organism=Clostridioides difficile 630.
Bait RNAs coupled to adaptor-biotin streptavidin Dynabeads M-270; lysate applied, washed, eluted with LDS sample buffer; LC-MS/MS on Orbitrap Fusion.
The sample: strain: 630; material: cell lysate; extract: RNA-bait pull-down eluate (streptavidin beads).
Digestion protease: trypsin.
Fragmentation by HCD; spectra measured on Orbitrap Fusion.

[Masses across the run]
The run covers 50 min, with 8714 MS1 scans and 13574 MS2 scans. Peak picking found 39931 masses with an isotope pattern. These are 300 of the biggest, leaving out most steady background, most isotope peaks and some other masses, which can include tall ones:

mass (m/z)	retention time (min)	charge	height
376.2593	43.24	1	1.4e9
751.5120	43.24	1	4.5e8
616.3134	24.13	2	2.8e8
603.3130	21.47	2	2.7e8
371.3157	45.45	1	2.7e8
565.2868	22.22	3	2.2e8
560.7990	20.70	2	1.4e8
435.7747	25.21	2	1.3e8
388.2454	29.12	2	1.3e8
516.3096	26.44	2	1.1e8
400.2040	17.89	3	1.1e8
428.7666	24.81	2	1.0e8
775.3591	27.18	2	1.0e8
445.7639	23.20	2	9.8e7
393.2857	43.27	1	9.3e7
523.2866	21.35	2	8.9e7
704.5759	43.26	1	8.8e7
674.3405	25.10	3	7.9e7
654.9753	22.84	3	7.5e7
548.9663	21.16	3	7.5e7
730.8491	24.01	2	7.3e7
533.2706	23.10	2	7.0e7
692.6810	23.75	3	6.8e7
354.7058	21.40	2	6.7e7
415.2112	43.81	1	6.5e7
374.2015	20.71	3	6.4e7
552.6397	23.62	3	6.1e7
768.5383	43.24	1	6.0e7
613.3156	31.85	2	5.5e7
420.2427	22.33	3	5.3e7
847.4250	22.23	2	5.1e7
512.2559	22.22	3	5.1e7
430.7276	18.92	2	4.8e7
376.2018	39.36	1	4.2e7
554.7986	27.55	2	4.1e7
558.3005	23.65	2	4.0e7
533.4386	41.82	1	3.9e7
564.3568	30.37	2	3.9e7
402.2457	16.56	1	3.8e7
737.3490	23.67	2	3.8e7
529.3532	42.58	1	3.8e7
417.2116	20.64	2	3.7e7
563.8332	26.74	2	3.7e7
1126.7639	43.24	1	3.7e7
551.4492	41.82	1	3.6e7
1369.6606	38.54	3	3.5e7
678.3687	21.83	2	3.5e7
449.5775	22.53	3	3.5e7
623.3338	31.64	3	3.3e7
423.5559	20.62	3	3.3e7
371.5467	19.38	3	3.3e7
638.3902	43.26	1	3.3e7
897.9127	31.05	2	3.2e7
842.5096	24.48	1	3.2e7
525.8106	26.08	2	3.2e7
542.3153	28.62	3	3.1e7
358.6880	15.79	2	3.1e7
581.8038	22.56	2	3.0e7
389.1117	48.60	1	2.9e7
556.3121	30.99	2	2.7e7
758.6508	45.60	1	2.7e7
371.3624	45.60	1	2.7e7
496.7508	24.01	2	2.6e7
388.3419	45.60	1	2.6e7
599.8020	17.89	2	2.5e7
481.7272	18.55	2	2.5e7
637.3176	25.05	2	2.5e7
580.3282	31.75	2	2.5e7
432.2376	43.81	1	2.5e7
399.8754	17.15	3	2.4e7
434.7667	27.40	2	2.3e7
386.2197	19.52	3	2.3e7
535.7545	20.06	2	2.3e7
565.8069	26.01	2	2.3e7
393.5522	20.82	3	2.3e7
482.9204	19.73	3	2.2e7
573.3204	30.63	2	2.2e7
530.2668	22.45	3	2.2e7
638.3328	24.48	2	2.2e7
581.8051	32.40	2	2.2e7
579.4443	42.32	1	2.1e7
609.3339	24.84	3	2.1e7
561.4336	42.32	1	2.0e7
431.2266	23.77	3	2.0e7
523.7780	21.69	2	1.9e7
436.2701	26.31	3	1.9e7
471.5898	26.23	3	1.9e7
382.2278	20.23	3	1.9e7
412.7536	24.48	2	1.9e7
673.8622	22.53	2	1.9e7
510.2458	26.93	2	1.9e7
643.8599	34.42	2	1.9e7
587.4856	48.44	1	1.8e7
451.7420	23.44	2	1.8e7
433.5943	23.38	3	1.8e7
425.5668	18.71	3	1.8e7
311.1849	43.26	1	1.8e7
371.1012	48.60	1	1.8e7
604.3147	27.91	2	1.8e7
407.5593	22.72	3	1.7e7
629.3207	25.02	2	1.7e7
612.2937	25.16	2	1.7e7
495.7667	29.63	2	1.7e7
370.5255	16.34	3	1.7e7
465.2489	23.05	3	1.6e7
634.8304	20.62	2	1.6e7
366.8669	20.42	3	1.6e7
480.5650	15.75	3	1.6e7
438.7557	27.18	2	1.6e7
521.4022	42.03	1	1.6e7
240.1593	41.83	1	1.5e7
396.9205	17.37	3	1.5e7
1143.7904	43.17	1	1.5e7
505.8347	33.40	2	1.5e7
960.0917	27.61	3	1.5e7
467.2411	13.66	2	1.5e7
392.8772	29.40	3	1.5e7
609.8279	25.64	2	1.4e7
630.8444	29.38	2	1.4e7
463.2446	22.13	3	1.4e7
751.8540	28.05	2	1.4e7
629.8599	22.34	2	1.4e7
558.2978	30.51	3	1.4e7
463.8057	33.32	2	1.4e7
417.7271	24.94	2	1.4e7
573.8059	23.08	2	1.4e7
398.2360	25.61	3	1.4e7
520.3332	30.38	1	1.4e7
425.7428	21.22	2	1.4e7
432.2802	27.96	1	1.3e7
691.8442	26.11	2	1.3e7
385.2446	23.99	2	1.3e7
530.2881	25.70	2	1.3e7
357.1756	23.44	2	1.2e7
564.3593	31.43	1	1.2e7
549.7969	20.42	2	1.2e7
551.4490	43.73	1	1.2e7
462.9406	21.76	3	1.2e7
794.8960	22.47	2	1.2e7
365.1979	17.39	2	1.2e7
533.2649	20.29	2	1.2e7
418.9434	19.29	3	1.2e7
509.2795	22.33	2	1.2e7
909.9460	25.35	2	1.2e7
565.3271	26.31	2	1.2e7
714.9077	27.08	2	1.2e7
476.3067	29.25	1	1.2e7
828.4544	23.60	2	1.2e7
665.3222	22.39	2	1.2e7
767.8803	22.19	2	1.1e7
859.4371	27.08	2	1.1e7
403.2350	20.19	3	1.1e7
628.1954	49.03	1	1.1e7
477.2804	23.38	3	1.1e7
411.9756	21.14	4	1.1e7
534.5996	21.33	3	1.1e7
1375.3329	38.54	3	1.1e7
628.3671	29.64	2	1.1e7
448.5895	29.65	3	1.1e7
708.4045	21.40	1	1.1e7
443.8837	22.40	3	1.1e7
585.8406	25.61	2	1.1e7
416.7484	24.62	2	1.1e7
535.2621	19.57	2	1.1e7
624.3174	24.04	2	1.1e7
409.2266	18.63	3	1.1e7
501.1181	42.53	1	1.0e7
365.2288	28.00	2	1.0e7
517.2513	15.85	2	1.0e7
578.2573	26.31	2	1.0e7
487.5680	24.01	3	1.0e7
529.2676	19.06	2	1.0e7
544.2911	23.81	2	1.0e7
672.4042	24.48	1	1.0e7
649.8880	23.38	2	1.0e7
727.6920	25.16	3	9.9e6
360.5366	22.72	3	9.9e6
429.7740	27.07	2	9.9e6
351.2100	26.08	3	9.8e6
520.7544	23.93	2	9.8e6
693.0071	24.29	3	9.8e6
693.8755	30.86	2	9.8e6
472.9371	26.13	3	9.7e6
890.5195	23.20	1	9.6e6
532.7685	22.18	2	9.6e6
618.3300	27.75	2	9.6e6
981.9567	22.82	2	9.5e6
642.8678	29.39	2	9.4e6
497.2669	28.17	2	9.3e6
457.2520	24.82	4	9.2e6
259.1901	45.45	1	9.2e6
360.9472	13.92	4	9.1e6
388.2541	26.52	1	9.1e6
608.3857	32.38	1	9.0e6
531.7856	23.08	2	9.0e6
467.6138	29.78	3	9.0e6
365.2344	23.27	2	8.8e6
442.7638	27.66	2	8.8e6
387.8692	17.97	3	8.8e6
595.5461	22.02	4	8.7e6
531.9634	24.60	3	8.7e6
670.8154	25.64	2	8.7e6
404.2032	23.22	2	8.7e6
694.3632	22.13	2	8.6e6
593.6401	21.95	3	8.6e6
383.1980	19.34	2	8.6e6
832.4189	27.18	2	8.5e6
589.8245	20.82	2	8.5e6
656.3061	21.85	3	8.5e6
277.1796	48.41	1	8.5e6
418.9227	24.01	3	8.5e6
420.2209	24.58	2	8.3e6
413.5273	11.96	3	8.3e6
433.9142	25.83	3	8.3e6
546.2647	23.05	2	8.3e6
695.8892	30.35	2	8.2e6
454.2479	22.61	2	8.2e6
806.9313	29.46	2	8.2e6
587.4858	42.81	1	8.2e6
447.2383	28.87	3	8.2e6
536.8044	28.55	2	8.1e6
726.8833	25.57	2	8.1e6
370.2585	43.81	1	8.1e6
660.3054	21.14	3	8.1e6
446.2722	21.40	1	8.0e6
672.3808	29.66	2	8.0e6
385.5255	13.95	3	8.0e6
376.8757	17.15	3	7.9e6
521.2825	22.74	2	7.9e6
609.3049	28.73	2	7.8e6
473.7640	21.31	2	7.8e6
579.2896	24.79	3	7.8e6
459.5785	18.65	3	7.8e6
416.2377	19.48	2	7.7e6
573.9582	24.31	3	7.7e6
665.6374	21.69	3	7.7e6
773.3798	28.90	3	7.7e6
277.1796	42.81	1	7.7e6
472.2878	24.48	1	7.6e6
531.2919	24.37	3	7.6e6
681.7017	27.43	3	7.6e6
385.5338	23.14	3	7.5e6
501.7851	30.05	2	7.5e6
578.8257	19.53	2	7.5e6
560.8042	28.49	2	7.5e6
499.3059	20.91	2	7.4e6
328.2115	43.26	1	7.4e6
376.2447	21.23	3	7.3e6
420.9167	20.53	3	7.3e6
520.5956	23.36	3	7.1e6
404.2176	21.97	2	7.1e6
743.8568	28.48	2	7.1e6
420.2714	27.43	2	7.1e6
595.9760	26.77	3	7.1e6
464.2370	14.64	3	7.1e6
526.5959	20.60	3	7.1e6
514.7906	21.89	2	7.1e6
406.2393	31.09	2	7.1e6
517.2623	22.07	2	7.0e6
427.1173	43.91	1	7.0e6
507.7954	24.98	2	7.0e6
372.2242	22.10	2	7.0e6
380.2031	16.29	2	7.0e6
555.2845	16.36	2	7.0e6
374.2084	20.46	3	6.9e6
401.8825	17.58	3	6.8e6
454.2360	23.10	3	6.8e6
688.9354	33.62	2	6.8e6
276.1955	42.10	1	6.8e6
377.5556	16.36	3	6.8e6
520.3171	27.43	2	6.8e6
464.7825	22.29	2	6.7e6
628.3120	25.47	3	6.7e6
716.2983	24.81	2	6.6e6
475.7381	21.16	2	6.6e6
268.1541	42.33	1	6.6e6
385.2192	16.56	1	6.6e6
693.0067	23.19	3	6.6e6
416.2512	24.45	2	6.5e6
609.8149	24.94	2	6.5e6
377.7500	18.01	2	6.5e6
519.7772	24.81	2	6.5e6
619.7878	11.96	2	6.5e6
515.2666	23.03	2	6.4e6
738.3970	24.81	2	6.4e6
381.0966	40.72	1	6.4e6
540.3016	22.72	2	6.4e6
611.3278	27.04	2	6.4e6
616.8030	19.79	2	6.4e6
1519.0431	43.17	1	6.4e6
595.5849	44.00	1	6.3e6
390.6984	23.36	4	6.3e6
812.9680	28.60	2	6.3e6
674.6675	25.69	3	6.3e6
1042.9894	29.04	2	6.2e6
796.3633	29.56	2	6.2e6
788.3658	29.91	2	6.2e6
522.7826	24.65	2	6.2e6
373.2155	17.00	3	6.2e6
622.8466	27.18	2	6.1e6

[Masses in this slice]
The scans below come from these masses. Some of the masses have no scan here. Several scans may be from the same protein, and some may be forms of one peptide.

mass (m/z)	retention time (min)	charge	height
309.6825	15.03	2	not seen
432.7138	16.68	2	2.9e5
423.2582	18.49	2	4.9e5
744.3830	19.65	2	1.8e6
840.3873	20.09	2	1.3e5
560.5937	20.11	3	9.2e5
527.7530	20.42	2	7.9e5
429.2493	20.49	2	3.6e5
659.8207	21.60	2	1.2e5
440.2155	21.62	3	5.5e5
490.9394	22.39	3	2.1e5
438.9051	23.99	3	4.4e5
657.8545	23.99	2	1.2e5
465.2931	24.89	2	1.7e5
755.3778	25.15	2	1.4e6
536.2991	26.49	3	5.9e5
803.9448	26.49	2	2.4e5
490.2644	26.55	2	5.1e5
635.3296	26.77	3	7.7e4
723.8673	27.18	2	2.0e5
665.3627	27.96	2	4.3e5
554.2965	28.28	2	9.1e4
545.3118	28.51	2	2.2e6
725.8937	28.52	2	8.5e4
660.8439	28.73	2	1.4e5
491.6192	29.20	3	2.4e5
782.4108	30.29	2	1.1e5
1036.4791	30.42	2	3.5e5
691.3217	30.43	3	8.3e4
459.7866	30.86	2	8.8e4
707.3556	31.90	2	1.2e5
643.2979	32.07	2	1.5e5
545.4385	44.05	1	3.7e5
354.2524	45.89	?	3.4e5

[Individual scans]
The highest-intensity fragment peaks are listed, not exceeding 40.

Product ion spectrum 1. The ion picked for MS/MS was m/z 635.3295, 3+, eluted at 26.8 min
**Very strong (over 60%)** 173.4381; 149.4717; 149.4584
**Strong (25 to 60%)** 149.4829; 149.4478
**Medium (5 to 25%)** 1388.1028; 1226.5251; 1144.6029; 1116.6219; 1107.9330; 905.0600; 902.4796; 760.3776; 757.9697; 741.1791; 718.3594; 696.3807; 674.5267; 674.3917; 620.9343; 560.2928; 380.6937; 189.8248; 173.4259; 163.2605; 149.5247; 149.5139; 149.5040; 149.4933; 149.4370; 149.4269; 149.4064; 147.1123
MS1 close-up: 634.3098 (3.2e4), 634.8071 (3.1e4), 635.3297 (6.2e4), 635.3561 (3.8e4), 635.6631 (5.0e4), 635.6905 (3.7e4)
Candidate: no peptide assigned

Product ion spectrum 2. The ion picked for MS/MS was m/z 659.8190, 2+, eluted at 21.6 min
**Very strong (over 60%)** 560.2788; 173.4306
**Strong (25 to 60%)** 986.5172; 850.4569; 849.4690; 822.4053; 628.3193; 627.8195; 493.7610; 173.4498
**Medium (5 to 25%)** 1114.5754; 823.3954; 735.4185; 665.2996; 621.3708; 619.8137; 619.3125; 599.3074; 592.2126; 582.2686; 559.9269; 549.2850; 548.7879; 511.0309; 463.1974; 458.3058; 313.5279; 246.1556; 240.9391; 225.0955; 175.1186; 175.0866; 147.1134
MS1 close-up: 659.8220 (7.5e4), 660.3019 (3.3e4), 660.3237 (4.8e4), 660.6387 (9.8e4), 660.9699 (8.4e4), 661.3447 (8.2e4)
Candidate: GM[Oxidation]QHNNYGLIR
Confidence in the match: 0.99
Next best: n/a
Fragment matches:
y1	175.1186
y4	458.3058
y5	621.3708
y6	735.4185
y8	986.5172
y8^2	493.7610
y9	1114.5754
precursor-CH4SO^2	627.8195
precursor-CH4SO^2 M+1	628.3193

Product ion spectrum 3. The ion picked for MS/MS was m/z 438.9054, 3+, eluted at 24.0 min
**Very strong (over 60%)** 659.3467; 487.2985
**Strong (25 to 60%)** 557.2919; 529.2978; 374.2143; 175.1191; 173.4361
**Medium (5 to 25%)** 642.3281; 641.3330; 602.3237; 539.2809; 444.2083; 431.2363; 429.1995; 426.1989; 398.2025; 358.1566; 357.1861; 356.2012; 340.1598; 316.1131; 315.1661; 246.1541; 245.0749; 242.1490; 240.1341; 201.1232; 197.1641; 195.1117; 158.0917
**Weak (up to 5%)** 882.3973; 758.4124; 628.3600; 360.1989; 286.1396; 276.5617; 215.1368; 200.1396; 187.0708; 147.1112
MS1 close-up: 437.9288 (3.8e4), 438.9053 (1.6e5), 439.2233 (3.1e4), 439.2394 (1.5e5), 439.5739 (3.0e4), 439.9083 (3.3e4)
Candidate: KADELVGDLQAR
Confidence in the match: 0.99
Next best: n/a
Fragment matches:
y1	175.1191
y2	246.1541
y3	374.2143
y4	487.2985
y5	602.3237
y6	659.3467
y7	758.4124
b2	200.1396
b3	315.1661
b4	444.2083
b5	557.2919
y1-NH3	158.0917
y3-H2O	356.2012
y3-NH3	357.1861
y6-H2O	641.3330
b4-H2O	426.1989
b5-H2O	539.2809
a5	529.2978
int AD	187.0708
int LQ	242.1490
int DE	245.0749
int GDL	286.1396
int ADE	316.1131
int ADEL	429.1995

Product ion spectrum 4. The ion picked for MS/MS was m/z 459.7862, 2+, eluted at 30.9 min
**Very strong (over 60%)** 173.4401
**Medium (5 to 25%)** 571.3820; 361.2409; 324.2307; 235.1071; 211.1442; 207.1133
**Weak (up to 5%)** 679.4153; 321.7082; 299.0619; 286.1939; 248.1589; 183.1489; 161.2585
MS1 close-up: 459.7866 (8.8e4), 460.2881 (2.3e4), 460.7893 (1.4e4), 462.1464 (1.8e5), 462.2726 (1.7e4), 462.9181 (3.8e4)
Candidate: AYLPILTK
Confidence in the match: 0.90
Next best: n/a
Fragment matches:
y2	248.1589
y3	361.2409
y5	571.3820
y5^2	286.1939
b2	235.1071
a2	207.1133

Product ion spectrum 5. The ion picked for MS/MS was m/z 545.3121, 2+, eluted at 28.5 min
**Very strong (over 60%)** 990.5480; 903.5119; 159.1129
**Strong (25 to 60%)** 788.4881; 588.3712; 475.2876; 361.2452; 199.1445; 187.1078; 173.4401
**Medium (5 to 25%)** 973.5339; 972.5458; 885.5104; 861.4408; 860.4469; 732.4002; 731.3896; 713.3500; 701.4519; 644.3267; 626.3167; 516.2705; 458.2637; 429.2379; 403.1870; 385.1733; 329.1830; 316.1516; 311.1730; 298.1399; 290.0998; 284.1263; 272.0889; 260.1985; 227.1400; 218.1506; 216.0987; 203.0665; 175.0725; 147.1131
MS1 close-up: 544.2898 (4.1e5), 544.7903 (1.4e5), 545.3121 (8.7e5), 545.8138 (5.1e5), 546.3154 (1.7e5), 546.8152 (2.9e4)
Candidate: VSDSLLNTIK
Confidence in the match: 0.99
Next best: n/a
Fragment matches:
y1	147.1131
y2	260.1985
y3	361.2452
y4	475.2876
y5	588.3712
y6	701.4519
y7	788.4881
y8	903.5119
y9	990.5480
b2	187.1078
y4-NH3	458.2637
y8-H2O	885.5104
b3-H2O	284.1263
a2	159.1129
int SD-CO	175.0725
int SD	203.0665
int NT	216.0987
int SDS-H2O	272.0889
int SDS	290.0998
int DSL-H2O	298.1399
int LNT-H2O	311.1730
int DSL	316.1516
int LNT	329.1830
int DSLL	429.2379

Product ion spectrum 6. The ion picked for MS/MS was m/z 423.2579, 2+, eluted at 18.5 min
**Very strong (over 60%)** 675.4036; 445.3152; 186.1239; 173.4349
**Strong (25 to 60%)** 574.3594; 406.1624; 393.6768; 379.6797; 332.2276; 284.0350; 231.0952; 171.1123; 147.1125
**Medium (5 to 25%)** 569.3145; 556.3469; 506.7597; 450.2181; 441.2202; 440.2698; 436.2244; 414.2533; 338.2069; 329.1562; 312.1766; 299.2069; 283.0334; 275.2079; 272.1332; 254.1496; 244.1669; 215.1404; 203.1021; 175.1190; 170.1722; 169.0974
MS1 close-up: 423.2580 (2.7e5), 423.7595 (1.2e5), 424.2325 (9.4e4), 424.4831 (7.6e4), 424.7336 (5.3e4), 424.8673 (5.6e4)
Candidate: GLTEIGKK
Confidence in the match: 0.98
Next best: n/a
Fragment matches:
y1	147.1125
y2	275.2079
y3	332.2276
y4	445.3152
y5	574.3594
y6	675.4036
y6^2	338.2069
b2	171.1123
y5-H2O	556.3469
b3-H2O	254.1496
a3	244.1669
precursor-H2O^2	414.2533
int IGK	299.2069

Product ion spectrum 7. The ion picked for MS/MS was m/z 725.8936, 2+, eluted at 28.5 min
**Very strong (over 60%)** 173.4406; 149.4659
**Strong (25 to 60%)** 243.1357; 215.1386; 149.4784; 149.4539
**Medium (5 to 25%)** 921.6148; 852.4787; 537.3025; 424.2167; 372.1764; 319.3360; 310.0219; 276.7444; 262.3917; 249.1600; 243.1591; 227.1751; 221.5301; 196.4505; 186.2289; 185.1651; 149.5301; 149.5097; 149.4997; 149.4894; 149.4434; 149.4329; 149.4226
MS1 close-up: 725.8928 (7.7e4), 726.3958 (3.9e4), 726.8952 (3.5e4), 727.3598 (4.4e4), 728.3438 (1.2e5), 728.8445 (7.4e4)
Candidate: LEELNTTIIYNK
Confidence in the match: 0.90
Next best: n/a
Fragment matches:
y3	424.2167
y4	537.3025
y7	852.4787
b2	243.1357
b3	372.1764
a2	215.1386

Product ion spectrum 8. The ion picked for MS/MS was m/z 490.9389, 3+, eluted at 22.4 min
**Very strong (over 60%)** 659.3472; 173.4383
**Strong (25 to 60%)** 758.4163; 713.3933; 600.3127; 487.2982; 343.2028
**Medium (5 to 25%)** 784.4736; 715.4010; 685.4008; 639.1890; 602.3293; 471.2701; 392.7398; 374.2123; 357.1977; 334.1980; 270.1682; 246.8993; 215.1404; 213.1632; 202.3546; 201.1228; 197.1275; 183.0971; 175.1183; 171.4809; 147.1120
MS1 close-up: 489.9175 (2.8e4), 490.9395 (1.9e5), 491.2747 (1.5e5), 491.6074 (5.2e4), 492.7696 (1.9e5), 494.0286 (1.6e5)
Relative to scan 3, the neutral mass is about 156.10 Da heavier. Shared peaks include that scan's y1, y3, y4, y5, y6 and y7. Shifted by that mass: that scan's b3 to 471.2701 (b4 here), b4 to 600.3127 (b5 here), b5 to 713.3933 (b6 here).
Candidate: RKADELVGDLQAR
Confidence in the match: 0.99
Next best: n/a
Fragment matches:
y1	175.1183
y3	374.2123
y4	487.2982
y5	602.3293
y6	659.3472
y7	758.4163
b4	471.2701
b5	600.3127
b6	713.3933
b6^2	357.1977
a6	685.4008

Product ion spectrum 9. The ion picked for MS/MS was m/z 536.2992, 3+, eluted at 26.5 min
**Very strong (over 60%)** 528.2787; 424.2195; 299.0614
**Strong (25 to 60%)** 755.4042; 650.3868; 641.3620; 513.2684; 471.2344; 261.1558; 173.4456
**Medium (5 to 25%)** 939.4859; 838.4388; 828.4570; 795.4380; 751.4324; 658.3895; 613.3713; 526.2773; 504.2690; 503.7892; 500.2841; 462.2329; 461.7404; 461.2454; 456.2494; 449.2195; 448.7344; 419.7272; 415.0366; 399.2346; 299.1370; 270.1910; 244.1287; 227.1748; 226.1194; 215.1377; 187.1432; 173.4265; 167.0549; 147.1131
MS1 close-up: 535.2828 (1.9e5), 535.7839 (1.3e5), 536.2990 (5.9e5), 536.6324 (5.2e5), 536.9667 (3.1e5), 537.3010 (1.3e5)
Relative to scan 7, the neutral mass is about 156.10 Da heavier. Recurring here: that scan's y3. Moved by the same mass: scan 7's b2 to 399.2346 (b3 here), b3 to 528.2787 (b4 here).
Candidate: RLEELNTTIIYNK
Confidence in the match: 0.99
Next best: n/a
Fragment matches:
y1	147.1131
y2	261.1558
y3	424.2195
y5	650.3868
y6	751.4324
b2	270.1910
b3	399.2346
b4	528.2787
b5	641.3620
b6	755.4042
y2-NH3	244.1287
b7-H2O	838.4388
b7-H2O^2	419.7272
b8-H2O	939.4859
a4	500.2841
a5	613.3713
int TI-CO	187.1432
int TI	215.1377
int II	227.1748

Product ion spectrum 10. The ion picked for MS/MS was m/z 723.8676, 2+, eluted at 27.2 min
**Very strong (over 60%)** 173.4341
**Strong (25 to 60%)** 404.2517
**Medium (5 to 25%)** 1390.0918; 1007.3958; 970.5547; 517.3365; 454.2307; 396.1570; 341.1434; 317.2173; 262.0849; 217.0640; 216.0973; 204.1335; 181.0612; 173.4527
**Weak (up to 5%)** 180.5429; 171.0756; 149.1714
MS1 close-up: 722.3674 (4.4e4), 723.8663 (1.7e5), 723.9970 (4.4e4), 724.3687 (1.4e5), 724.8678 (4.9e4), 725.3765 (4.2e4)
Candidate: TNM[Oxidation]NPNEIISLGK
Confidence in the match: 0.99
Next best: n/a
Fragment matches:
y2	204.1335
y3	317.2173
y4	404.2517
y5	517.3365
y9	970.5547
b2	216.0973
int PNE	341.1434
int PNEI	454.2307

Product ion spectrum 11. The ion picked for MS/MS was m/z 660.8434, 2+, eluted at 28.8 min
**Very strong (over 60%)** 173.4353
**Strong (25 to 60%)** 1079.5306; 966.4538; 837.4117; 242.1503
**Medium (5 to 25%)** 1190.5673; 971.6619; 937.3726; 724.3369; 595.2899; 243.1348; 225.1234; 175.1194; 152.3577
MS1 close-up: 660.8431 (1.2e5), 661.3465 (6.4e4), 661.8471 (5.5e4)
Candidate: IQIELEQYER
Confidence in the match: 0.99
Next best: n/a
Fragment matches:
y1	175.1194
y4	595.2899
y6	837.4117
y7	966.4538
y8	1079.5306
b2	242.1503
y9-NH3	1190.5673
b2-NH3	225.1234
int IE	243.1348

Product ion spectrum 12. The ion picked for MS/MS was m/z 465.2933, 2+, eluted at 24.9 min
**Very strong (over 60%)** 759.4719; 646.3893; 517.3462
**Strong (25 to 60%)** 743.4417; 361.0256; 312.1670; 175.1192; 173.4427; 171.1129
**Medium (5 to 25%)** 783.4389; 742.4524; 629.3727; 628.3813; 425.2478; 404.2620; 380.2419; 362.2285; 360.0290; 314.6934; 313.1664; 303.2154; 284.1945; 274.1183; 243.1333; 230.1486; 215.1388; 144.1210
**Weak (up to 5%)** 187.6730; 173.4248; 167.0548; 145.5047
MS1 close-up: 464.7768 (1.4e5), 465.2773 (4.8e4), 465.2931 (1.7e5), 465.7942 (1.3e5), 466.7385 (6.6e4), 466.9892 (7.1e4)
Candidate: GILELTKR
Confidence in the match: 0.99
Next best: n/a
Fragment matches:
y1	175.1192
y2	303.2154
y3	404.2620
y4	517.3462
y5	646.3893
y6	759.4719
y6^2	380.2419
b2	171.1129
b3	284.1945
y5-H2O	628.3813
y5-H2O^2	314.6934
y6-NH3	742.4524
int LT	215.1388
int TK	230.1486
int LE	243.1333

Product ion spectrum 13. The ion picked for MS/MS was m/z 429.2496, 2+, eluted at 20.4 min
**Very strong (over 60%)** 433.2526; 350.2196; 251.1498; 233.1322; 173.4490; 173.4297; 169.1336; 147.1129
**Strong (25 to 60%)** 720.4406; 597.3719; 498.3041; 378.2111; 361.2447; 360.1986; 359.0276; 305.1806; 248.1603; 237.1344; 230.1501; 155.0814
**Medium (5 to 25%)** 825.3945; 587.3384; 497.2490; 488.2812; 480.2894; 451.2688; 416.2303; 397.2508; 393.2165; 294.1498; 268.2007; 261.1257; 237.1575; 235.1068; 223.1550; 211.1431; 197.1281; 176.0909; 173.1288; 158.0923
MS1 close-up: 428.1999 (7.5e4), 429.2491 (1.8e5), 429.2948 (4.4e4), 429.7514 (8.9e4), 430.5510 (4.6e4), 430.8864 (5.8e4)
Candidate: M[Oxidation]LVHLTK
Confidence in the match: 0.99
Next best: n/a
Fragment matches:
y1	147.1129
y2	248.1603
y3	361.2447
y4	498.3041
y5	597.3719
b2	261.1257
b3	360.1986
b4	497.2490
y2-H2O	230.1501
y4-H2O	480.2894
b2-CH4SO	197.1281
b4-CH4SO	433.2526
a2	233.1322
precursor-CH4SO^2	397.2508
int LVH	350.2196
int VHLT	451.2688

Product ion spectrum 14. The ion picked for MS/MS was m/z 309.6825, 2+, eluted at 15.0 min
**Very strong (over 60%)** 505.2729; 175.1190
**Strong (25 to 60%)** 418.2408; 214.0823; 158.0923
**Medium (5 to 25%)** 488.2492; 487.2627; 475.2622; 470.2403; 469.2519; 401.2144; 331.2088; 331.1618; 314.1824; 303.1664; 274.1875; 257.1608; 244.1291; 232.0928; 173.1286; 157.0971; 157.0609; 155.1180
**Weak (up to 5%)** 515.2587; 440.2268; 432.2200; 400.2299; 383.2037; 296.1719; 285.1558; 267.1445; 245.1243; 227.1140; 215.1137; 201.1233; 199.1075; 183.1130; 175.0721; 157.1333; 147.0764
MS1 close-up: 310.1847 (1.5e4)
Candidate: unknown

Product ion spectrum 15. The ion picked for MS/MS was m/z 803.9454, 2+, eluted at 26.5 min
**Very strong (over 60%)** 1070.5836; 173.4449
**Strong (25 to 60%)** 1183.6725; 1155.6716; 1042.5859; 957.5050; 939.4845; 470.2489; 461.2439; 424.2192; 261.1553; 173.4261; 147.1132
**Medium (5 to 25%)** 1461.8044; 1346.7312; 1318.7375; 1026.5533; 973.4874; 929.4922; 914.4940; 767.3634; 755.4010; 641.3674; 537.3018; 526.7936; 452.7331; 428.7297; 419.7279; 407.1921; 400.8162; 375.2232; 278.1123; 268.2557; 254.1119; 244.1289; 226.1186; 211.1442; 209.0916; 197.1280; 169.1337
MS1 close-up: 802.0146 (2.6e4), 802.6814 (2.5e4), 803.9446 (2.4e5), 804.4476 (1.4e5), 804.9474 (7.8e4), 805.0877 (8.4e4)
The same neutral mass as scan 9, at another charge and at about the same time. The peaks in common include that scan's b5, b6, y1, y2 and y3.
Candidate: RLEELNTTIIYNK
Confidence in the match: 0.99
Next best: n/a
Fragment matches:
y1	147.1132
y2	261.1553
y3	424.2192
y4	537.3018
b5	641.3674
b6	755.4010
b7^2	428.7297
b8	957.5050
b9	1070.5836
b10	1183.6725
b11	1346.7312
y2-NH3	244.1289
y3-NH3	407.1921
b7-H2O^2	419.7279
b8-H2O	939.4845
b8-H2O^2	470.2489
b9-H2O^2	526.7936
a9	1042.5859
a10	1155.6716
a11	1318.7375
int YN	278.1123

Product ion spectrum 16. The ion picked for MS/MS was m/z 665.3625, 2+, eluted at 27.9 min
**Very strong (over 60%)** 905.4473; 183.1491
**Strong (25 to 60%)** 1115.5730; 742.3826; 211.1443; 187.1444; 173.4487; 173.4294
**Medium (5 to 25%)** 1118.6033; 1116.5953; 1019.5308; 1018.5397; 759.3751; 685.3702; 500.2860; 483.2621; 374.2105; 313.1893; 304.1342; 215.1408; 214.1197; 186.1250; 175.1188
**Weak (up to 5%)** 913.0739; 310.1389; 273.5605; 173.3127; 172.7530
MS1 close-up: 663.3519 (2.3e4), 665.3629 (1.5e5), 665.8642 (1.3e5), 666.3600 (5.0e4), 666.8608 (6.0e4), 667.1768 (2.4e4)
Candidate: TLPIYGGQPIDR
Confidence in the match: 0.99
Next best: n/a
Fragment matches:
y1	175.1188
y4	500.2860
y6	685.3702
y7	742.3826
y8	905.4473
y9	1018.5397
y10	1115.5730
b2	215.1408
y4-NH3	483.2621
a2	187.1444
int LP-CO	183.1491
int LP	211.1443
int PIY	374.2105
Further peaks fit a co-eluting peptide: NVVIFGQGQVDR (2+, m/z 666.36): b2 214.1197, b3 313.1893, y7 759.3751, y9 1019.5308, y10 1118.6033

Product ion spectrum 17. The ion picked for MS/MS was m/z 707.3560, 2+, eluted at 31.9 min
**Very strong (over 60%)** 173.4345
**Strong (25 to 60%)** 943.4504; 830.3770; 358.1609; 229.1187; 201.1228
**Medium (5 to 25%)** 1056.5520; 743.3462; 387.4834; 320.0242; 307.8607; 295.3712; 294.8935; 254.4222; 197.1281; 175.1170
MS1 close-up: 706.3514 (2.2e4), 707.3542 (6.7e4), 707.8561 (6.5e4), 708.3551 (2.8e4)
Candidate: DIELISSGNFYR
Confidence in the match: 0.99
Next best: n/a
Fragment matches:
y1	175.1170
y6	743.3462
y7	830.3770
y8	943.4504
y9	1056.5520
b2	229.1187
b3	358.1609
a2	201.1228

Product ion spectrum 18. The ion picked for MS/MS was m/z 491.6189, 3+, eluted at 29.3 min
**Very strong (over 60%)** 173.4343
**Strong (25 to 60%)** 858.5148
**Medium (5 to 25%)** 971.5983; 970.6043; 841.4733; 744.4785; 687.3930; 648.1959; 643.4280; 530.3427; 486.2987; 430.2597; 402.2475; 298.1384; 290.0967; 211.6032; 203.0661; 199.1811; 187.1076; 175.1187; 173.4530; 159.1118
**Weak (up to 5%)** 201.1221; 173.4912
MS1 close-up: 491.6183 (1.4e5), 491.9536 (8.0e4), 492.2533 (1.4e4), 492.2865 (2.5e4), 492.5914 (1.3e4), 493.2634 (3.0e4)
Relative to scan 5, the neutral mass is about 383.23 Da heavier. The peaks in common include that scan's b2. Moved by the same mass: scan 5's y1 to 530.3427 (y4 here), y2 to 643.4280 (y5 here), y3 to 744.4785 (y6 here), y4 to 858.5148 (y7 here), y5 to 971.5983 (y8 here).
Candidate: VSDSLLNTIKLNR
Confidence in the match: 0.99
Next best: n/a
Fragment matches:
y1	175.1187
y3	402.2475
y4	530.3427
y5	643.4280
y6	744.4785
y7	858.5148
y8	971.5983
y8^2	486.2987
y12^2	687.3930
b2	187.1076
a2	159.1118
int SL	201.1221
int SD	203.0661
int SDS	290.0967

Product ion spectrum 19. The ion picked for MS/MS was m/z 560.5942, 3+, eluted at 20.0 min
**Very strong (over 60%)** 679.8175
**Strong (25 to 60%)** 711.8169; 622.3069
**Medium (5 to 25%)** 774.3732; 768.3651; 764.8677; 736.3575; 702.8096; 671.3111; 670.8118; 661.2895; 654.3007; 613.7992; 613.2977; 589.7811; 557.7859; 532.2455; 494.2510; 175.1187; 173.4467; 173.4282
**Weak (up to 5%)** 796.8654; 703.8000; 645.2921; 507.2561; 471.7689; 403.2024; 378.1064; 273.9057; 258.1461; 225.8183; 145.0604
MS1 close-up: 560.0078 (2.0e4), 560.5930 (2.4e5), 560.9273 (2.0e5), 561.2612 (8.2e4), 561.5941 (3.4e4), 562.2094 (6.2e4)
Candidate: SGIDETM[Oxidation]RIEENNR
Confidence in the match: 0.99
Next best: n/a
Fragment matches:
y1	175.1187
y3	403.2024
y4	532.2455
y5	661.2895
y6	774.3732
y9^2	589.7811
y10^2	654.3007
y11^2	711.8169
y12^2	768.3651
y13^2	796.8654
b2	145.0604
b3	258.1461
y9-CH4SO^2	557.7859
y10-CH4SO^2	622.3069
y10-H2O^2	645.2921
y11-CH4SO^2	679.8175
y11-H2O^2	702.8096
y12-CH4SO^2	736.3575
y13-CH4SO^2	764.8677

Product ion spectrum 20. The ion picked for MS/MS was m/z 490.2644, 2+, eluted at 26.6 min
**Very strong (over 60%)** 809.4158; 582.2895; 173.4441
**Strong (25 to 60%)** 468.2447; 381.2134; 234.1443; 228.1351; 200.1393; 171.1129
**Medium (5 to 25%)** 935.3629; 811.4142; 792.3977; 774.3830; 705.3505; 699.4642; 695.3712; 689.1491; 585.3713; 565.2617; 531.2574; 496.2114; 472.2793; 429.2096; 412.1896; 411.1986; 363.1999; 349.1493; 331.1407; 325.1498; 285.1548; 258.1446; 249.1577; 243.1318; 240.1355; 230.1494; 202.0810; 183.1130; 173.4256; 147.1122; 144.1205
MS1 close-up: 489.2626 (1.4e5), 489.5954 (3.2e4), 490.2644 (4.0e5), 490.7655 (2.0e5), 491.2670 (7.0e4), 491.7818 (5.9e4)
Candidate: GININSFSK
Confidence in the match: 0.99
Next best: n/a
Fragment matches:
y1	147.1122
y2	234.1443
y3	381.2134
y4	468.2447
y5	582.2895
y6	695.3712
y7	809.4158
b2	171.1129
b3	285.1548
y3-H2O	363.1999
y5-NH3	565.2617
int IN-CO	200.1393
int NS	202.0810
int IN	228.1351
int NSF-H2O	331.1407
int NSF	349.1493
int NINS	429.2096

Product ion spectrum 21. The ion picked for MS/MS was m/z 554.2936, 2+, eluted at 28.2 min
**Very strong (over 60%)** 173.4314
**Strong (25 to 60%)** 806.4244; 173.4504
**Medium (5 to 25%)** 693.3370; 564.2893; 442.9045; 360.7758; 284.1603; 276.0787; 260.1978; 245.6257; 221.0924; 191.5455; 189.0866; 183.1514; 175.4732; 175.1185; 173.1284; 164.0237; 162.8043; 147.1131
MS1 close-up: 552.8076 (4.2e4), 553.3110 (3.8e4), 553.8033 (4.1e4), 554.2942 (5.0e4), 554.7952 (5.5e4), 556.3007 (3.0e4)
Candidate: TSILEFNQR
Confidence in the match: 0.95
Next best: n/a
Fragment matches:
y1	175.1185
y4	564.2893
y5	693.3370
y6	806.4244
b2	189.0866
b3-H2O	284.1603

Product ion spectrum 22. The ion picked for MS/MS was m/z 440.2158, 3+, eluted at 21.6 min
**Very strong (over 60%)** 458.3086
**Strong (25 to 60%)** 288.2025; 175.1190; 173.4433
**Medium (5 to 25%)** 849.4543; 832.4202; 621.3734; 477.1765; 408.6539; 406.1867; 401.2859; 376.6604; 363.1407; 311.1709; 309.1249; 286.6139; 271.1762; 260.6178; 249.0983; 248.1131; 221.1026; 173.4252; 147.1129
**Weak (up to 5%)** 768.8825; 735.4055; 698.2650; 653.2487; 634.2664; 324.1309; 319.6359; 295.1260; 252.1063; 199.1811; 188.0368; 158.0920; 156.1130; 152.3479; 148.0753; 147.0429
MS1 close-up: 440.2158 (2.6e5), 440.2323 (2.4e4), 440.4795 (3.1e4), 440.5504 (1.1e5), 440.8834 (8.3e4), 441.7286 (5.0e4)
The same neutral mass as scan 2, in a different charge state and at about the same time. Shared peaks include that scan's y1, y4, y5 and y6.
Candidate: GM[Oxidation]QHNNYGLIR
Confidence in the match: 0.99
Next best: n/a
Fragment matches:
y1	175.1190
y2	288.2025
y3	401.2859
y4	458.3086
y5	621.3734
y6	735.4055
y7	849.4543
b6	698.2650
y1-NH3	158.0920
y2-NH3	271.1762
y7-NH3	832.4202
b6-CH4SO	634.2664
int HN	252.1063

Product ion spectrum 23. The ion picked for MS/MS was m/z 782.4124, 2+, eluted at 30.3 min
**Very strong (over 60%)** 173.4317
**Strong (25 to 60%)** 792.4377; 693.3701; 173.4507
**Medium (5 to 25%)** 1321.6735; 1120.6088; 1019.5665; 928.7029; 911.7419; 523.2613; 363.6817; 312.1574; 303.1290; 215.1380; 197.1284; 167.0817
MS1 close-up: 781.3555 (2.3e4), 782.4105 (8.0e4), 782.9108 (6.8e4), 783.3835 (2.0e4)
Candidate: EISNTGGLVGINSFR
Confidence in the match: 0.90
Next best: n/a
Fragment matches:
y4	523.2613
y6	693.3701
y7	792.4377
y10	1019.5665
y11	1120.6088
y13	1321.6735
b3-H2O	312.1574
a2	215.1380
int SNT	303.1290

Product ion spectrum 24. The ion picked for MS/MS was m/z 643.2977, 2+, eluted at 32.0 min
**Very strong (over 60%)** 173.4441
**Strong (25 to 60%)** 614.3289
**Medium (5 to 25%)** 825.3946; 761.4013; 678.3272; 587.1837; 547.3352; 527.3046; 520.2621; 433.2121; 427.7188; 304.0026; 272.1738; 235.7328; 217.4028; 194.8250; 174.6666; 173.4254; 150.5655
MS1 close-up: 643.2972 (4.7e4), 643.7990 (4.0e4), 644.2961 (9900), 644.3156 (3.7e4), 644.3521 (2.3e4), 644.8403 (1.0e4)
Candidate: [Gln->pyro-Glu]-QTTFFSATM[Oxidation]PR
Confidence in the match: 0.90
Next best: n/a
Fragment matches:
y2	272.1738
y4	520.2621
y6	678.3272
y7	825.3946
y6-CH4SO	614.3289

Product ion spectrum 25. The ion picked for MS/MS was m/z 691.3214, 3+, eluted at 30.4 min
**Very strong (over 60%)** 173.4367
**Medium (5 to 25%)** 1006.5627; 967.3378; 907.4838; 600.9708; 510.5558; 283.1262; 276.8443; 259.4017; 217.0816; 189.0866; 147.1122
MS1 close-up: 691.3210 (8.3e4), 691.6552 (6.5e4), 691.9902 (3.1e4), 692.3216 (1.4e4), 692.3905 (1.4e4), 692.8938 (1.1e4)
Candidate: SETSGDQM[Oxidation]DVVNYQELLK
Confidence in the match: 0.90
Next best: n/a
Fragment matches:
y1	147.1122
y7	907.4838
y8	1006.5627
b2	217.0816
b9	967.3378
a2	189.0866

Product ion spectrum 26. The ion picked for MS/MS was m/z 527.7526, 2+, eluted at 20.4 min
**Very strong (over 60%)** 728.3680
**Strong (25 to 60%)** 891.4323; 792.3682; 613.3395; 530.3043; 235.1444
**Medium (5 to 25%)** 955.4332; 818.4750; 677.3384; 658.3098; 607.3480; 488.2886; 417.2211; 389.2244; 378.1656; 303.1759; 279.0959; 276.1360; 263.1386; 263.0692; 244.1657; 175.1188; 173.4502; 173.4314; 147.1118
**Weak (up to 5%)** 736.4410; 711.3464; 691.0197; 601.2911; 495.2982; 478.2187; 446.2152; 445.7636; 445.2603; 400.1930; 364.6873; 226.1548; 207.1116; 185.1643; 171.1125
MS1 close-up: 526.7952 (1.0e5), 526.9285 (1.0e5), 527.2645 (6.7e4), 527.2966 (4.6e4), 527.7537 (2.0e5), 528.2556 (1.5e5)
Candidate: VYDM[Oxidation]LNQR
Confidence in the match: 0.99
Next best: n/a
Fragment matches:
y1	175.1188
y2	303.1759
y3	417.2211
y4	530.3043
y5	677.3384
y6	792.3682
y7	955.4332
y7^2	478.2187
b2	263.1386
b3	378.1656
y3-NH3	400.1930
y5-CH4SO	613.3395
y6-CH4SO	728.3680
y7-CH4SO	891.4323
a2	235.1444

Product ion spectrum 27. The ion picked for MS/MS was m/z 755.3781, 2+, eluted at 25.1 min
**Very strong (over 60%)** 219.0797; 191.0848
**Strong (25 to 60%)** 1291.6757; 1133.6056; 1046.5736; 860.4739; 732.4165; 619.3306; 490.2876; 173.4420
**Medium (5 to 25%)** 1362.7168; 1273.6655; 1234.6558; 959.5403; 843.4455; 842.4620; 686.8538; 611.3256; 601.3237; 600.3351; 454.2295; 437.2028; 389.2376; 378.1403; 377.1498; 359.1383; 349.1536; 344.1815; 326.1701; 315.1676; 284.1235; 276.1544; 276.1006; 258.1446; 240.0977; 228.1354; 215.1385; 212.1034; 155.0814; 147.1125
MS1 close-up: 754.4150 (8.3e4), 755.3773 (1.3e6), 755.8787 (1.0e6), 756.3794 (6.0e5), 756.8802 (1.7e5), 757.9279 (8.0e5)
Candidate: M[Oxidation]AGTSSVQIETLEK
Confidence in the match: 0.99
Next best: n/a
Fragment matches:
y1	147.1125
y2	276.1544
y3	389.2376
y4	490.2876
y5	619.3306
y6	732.4165
y7	860.4739
y8	959.5403
y9	1046.5736
y10	1133.6056
y11	1234.6558
y12	1291.6757
y13	1362.7168
b2	219.0797
b3	276.1006
b4	377.1498
y2-H2O	258.1446
y5-H2O	601.3237
y7-H2O	842.4620
y7-NH3	843.4455
y12-H2O	1273.6655
b2-CH4SO	155.0814
b3-CH4SO	212.1034
b4-H2O	359.1383
a2	191.0848
a4	349.1536
int TL	215.1385
int VQ	228.1354
int SVQ	315.1676
int IET-H2O	326.1701
int IET	344.1815

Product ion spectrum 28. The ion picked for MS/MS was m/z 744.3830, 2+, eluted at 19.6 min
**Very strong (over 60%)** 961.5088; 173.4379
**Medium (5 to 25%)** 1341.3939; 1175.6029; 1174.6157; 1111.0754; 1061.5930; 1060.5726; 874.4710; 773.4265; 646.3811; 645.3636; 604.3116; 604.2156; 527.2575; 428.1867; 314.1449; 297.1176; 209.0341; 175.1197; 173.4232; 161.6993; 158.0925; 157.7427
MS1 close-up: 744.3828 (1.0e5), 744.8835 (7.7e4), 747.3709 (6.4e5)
Candidate: NAQNVSTQSAQIAR
Confidence in the match: 0.99
Next best: n/a
Fragment matches:
y1	175.1197
y6	645.3636
y7	773.4265
y8	874.4710
y9	961.5088
y10	1060.5726
y11	1174.6157
b3	314.1449
b4	428.1867
b5	527.2575
b3-NH3	297.1176
a2	158.0925

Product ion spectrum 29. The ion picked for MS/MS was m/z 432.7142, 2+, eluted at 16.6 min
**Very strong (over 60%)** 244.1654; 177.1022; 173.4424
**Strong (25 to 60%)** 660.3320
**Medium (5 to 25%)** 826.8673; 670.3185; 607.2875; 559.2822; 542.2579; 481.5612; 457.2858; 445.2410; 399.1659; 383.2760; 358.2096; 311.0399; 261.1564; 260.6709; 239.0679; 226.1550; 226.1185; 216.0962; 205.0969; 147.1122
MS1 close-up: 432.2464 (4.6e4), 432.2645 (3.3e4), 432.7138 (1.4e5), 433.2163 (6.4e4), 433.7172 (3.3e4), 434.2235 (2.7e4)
Candidate: GFTNSNPK
Confidence in the match: 0.99
Next best: n/a
Fragment matches:
y1	147.1122
y2	244.1654
y3	358.2096
y4	445.2410
y5	559.2822
y6	660.3320
b2	205.0969
y2-H2O	226.1550
y5-NH3	542.2579
a2	177.1022
int TN	216.0962

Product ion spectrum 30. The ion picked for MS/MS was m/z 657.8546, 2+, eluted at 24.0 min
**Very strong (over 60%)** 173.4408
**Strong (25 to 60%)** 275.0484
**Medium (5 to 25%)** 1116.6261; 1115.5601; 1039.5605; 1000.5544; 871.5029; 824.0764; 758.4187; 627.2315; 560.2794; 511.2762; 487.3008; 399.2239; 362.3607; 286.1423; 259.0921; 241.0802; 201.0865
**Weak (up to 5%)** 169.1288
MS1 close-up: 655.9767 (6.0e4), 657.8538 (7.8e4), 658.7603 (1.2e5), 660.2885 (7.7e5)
Candidate: KADELVGDLQAR
Confidence in the match: 0.90
Next best: n/a
Fragment matches:
y4	487.3008
y7	758.4187
y8	871.5029
y9	1000.5544

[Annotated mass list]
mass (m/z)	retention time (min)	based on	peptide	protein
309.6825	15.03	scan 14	no label	-
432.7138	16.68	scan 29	GFTNSNPK	Peptidase, M19 family (Q186K2)
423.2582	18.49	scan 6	GLTEIGKK	Peptidase, M19 family (Q186K2)
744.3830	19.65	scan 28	NAQNVSTQSAQIAR	Tellurite associated resistance protein (Q186J3)
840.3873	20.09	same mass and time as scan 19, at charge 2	SGIDETM[Oxidation]RIEENNR	Tellurite associated resistance protein (Q186J3)
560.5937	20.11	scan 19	SGIDETM[Oxidation]RIEENNR	Tellurite associated resistance protein (Q186J3)
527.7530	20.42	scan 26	VYDM[Oxidation]LNQR	Tellurite associated resistance protein (Q186J3)
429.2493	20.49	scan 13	M[Oxidation]LVHLTK	Tellurite associated resistance protein (Q186J3)
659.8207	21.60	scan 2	GM[Oxidation]QHNNYGLIR	Tellurite associated resistance protein (Q186J3)
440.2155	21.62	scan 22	GM[Oxidation]QHNNYGLIR	Tellurite associated resistance protein (Q186J3)
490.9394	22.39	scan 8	RKADELVGDLQAR	ATP-dependent RNA helicase CshA (Q189V7)
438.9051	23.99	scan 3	KADELVGDLQAR	ATP-dependent RNA helicase CshA (Q189V7)
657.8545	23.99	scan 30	KADELVGDLQAR	ATP-dependent RNA helicase CshA (Q189V7)
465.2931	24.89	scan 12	GILELTKR	ATP-dependent RNA helicase CshA (Q189V7)
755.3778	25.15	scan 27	M[Oxidation]AGTSSVQIETLEK	Tellurite associated resistance protein (Q186J3)
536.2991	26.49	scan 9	RLEELNTTIIYNK	Tellurite associated resistance protein (Q186J3)
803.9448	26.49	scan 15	RLEELNTTIIYNK	Tellurite associated resistance protein (Q186J3)
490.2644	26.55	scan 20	GININSFSK	Tellurite associated resistance protein (Q186J3)
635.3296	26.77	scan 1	no label	-
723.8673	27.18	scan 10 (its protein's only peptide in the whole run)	TNM[Oxidation]NPNEIISLGK	Transcriptional regulator, LytR family (Q183K0) (rests on one peptide)
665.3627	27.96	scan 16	TLPIYGGQPIDR	ATP-dependent RNA helicase CshA (Q189V7)
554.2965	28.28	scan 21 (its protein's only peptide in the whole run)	TSILEFNQR	Transcriptional regulator (Q18CB7) (rests on one peptide)
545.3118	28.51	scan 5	VSDSLLNTIK	Tellurite associated resistance protein (Q186J3)
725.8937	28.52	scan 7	LEELNTTIIYNK	Tellurite associated resistance protein (Q186J3)
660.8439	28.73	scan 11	IQIELEQYER	Tellurite associated resistance protein (Q186J3)
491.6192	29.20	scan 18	VSDSLLNTIKLNR	Tellurite associated resistance protein (Q186J3)
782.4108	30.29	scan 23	EISNTGGLVGINSFR	Peptidase, M19 family (Q186K2)
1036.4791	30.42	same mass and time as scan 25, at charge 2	SETSGDQM[Oxidation]DVVNYQELLK	Tellurite associated resistance protein (Q186J3)
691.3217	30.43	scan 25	SETSGDQM[Oxidation]DVVNYQELLK	Tellurite associated resistance protein (Q186J3)
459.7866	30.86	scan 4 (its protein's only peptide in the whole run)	AYLPILTK	Oxidoreductase with NAD(P)-binding Rossmann-fold domain (Q180U8) (rests on one peptide)
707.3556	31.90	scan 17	DIELISSGNFYR	Peptidase, M19 family (Q186K2)
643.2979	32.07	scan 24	[Gln->pyro-Glu]-QTTFFSATM[Oxidation]PR	ATP-dependent RNA helicase CshA (Q189V7)
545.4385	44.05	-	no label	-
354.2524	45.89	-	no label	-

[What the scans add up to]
- Scans 2, 5, 7, 9, 11, 13, 15, 18, 19, 20, 22, 25, 26, 27 and 28: 13 peptides of Tellurite associated resistance protein (CD630_16390, Q186J3). These scans cover residues 2-10, 78-90, 97-103, 150-159, 208-233, 253-263, 310-337, 344-357 and 366-378 of its 378 residues.
- Scans 3, 8, 12, 16, 24 and 30: 5 peptides of ATP-dependent RNA helicase CshA (CD630_07610, Q189V7). These scans cover residues 104-115, 180-198 and 254-266 of its 537 residues.
- Scans 6, 17, 23 and 29: 4 peptides of Peptidase, M19 family (CD630_16460, Q186K2). These scans cover residues 147-154, 211-233 and 308-319 of its 326 residues.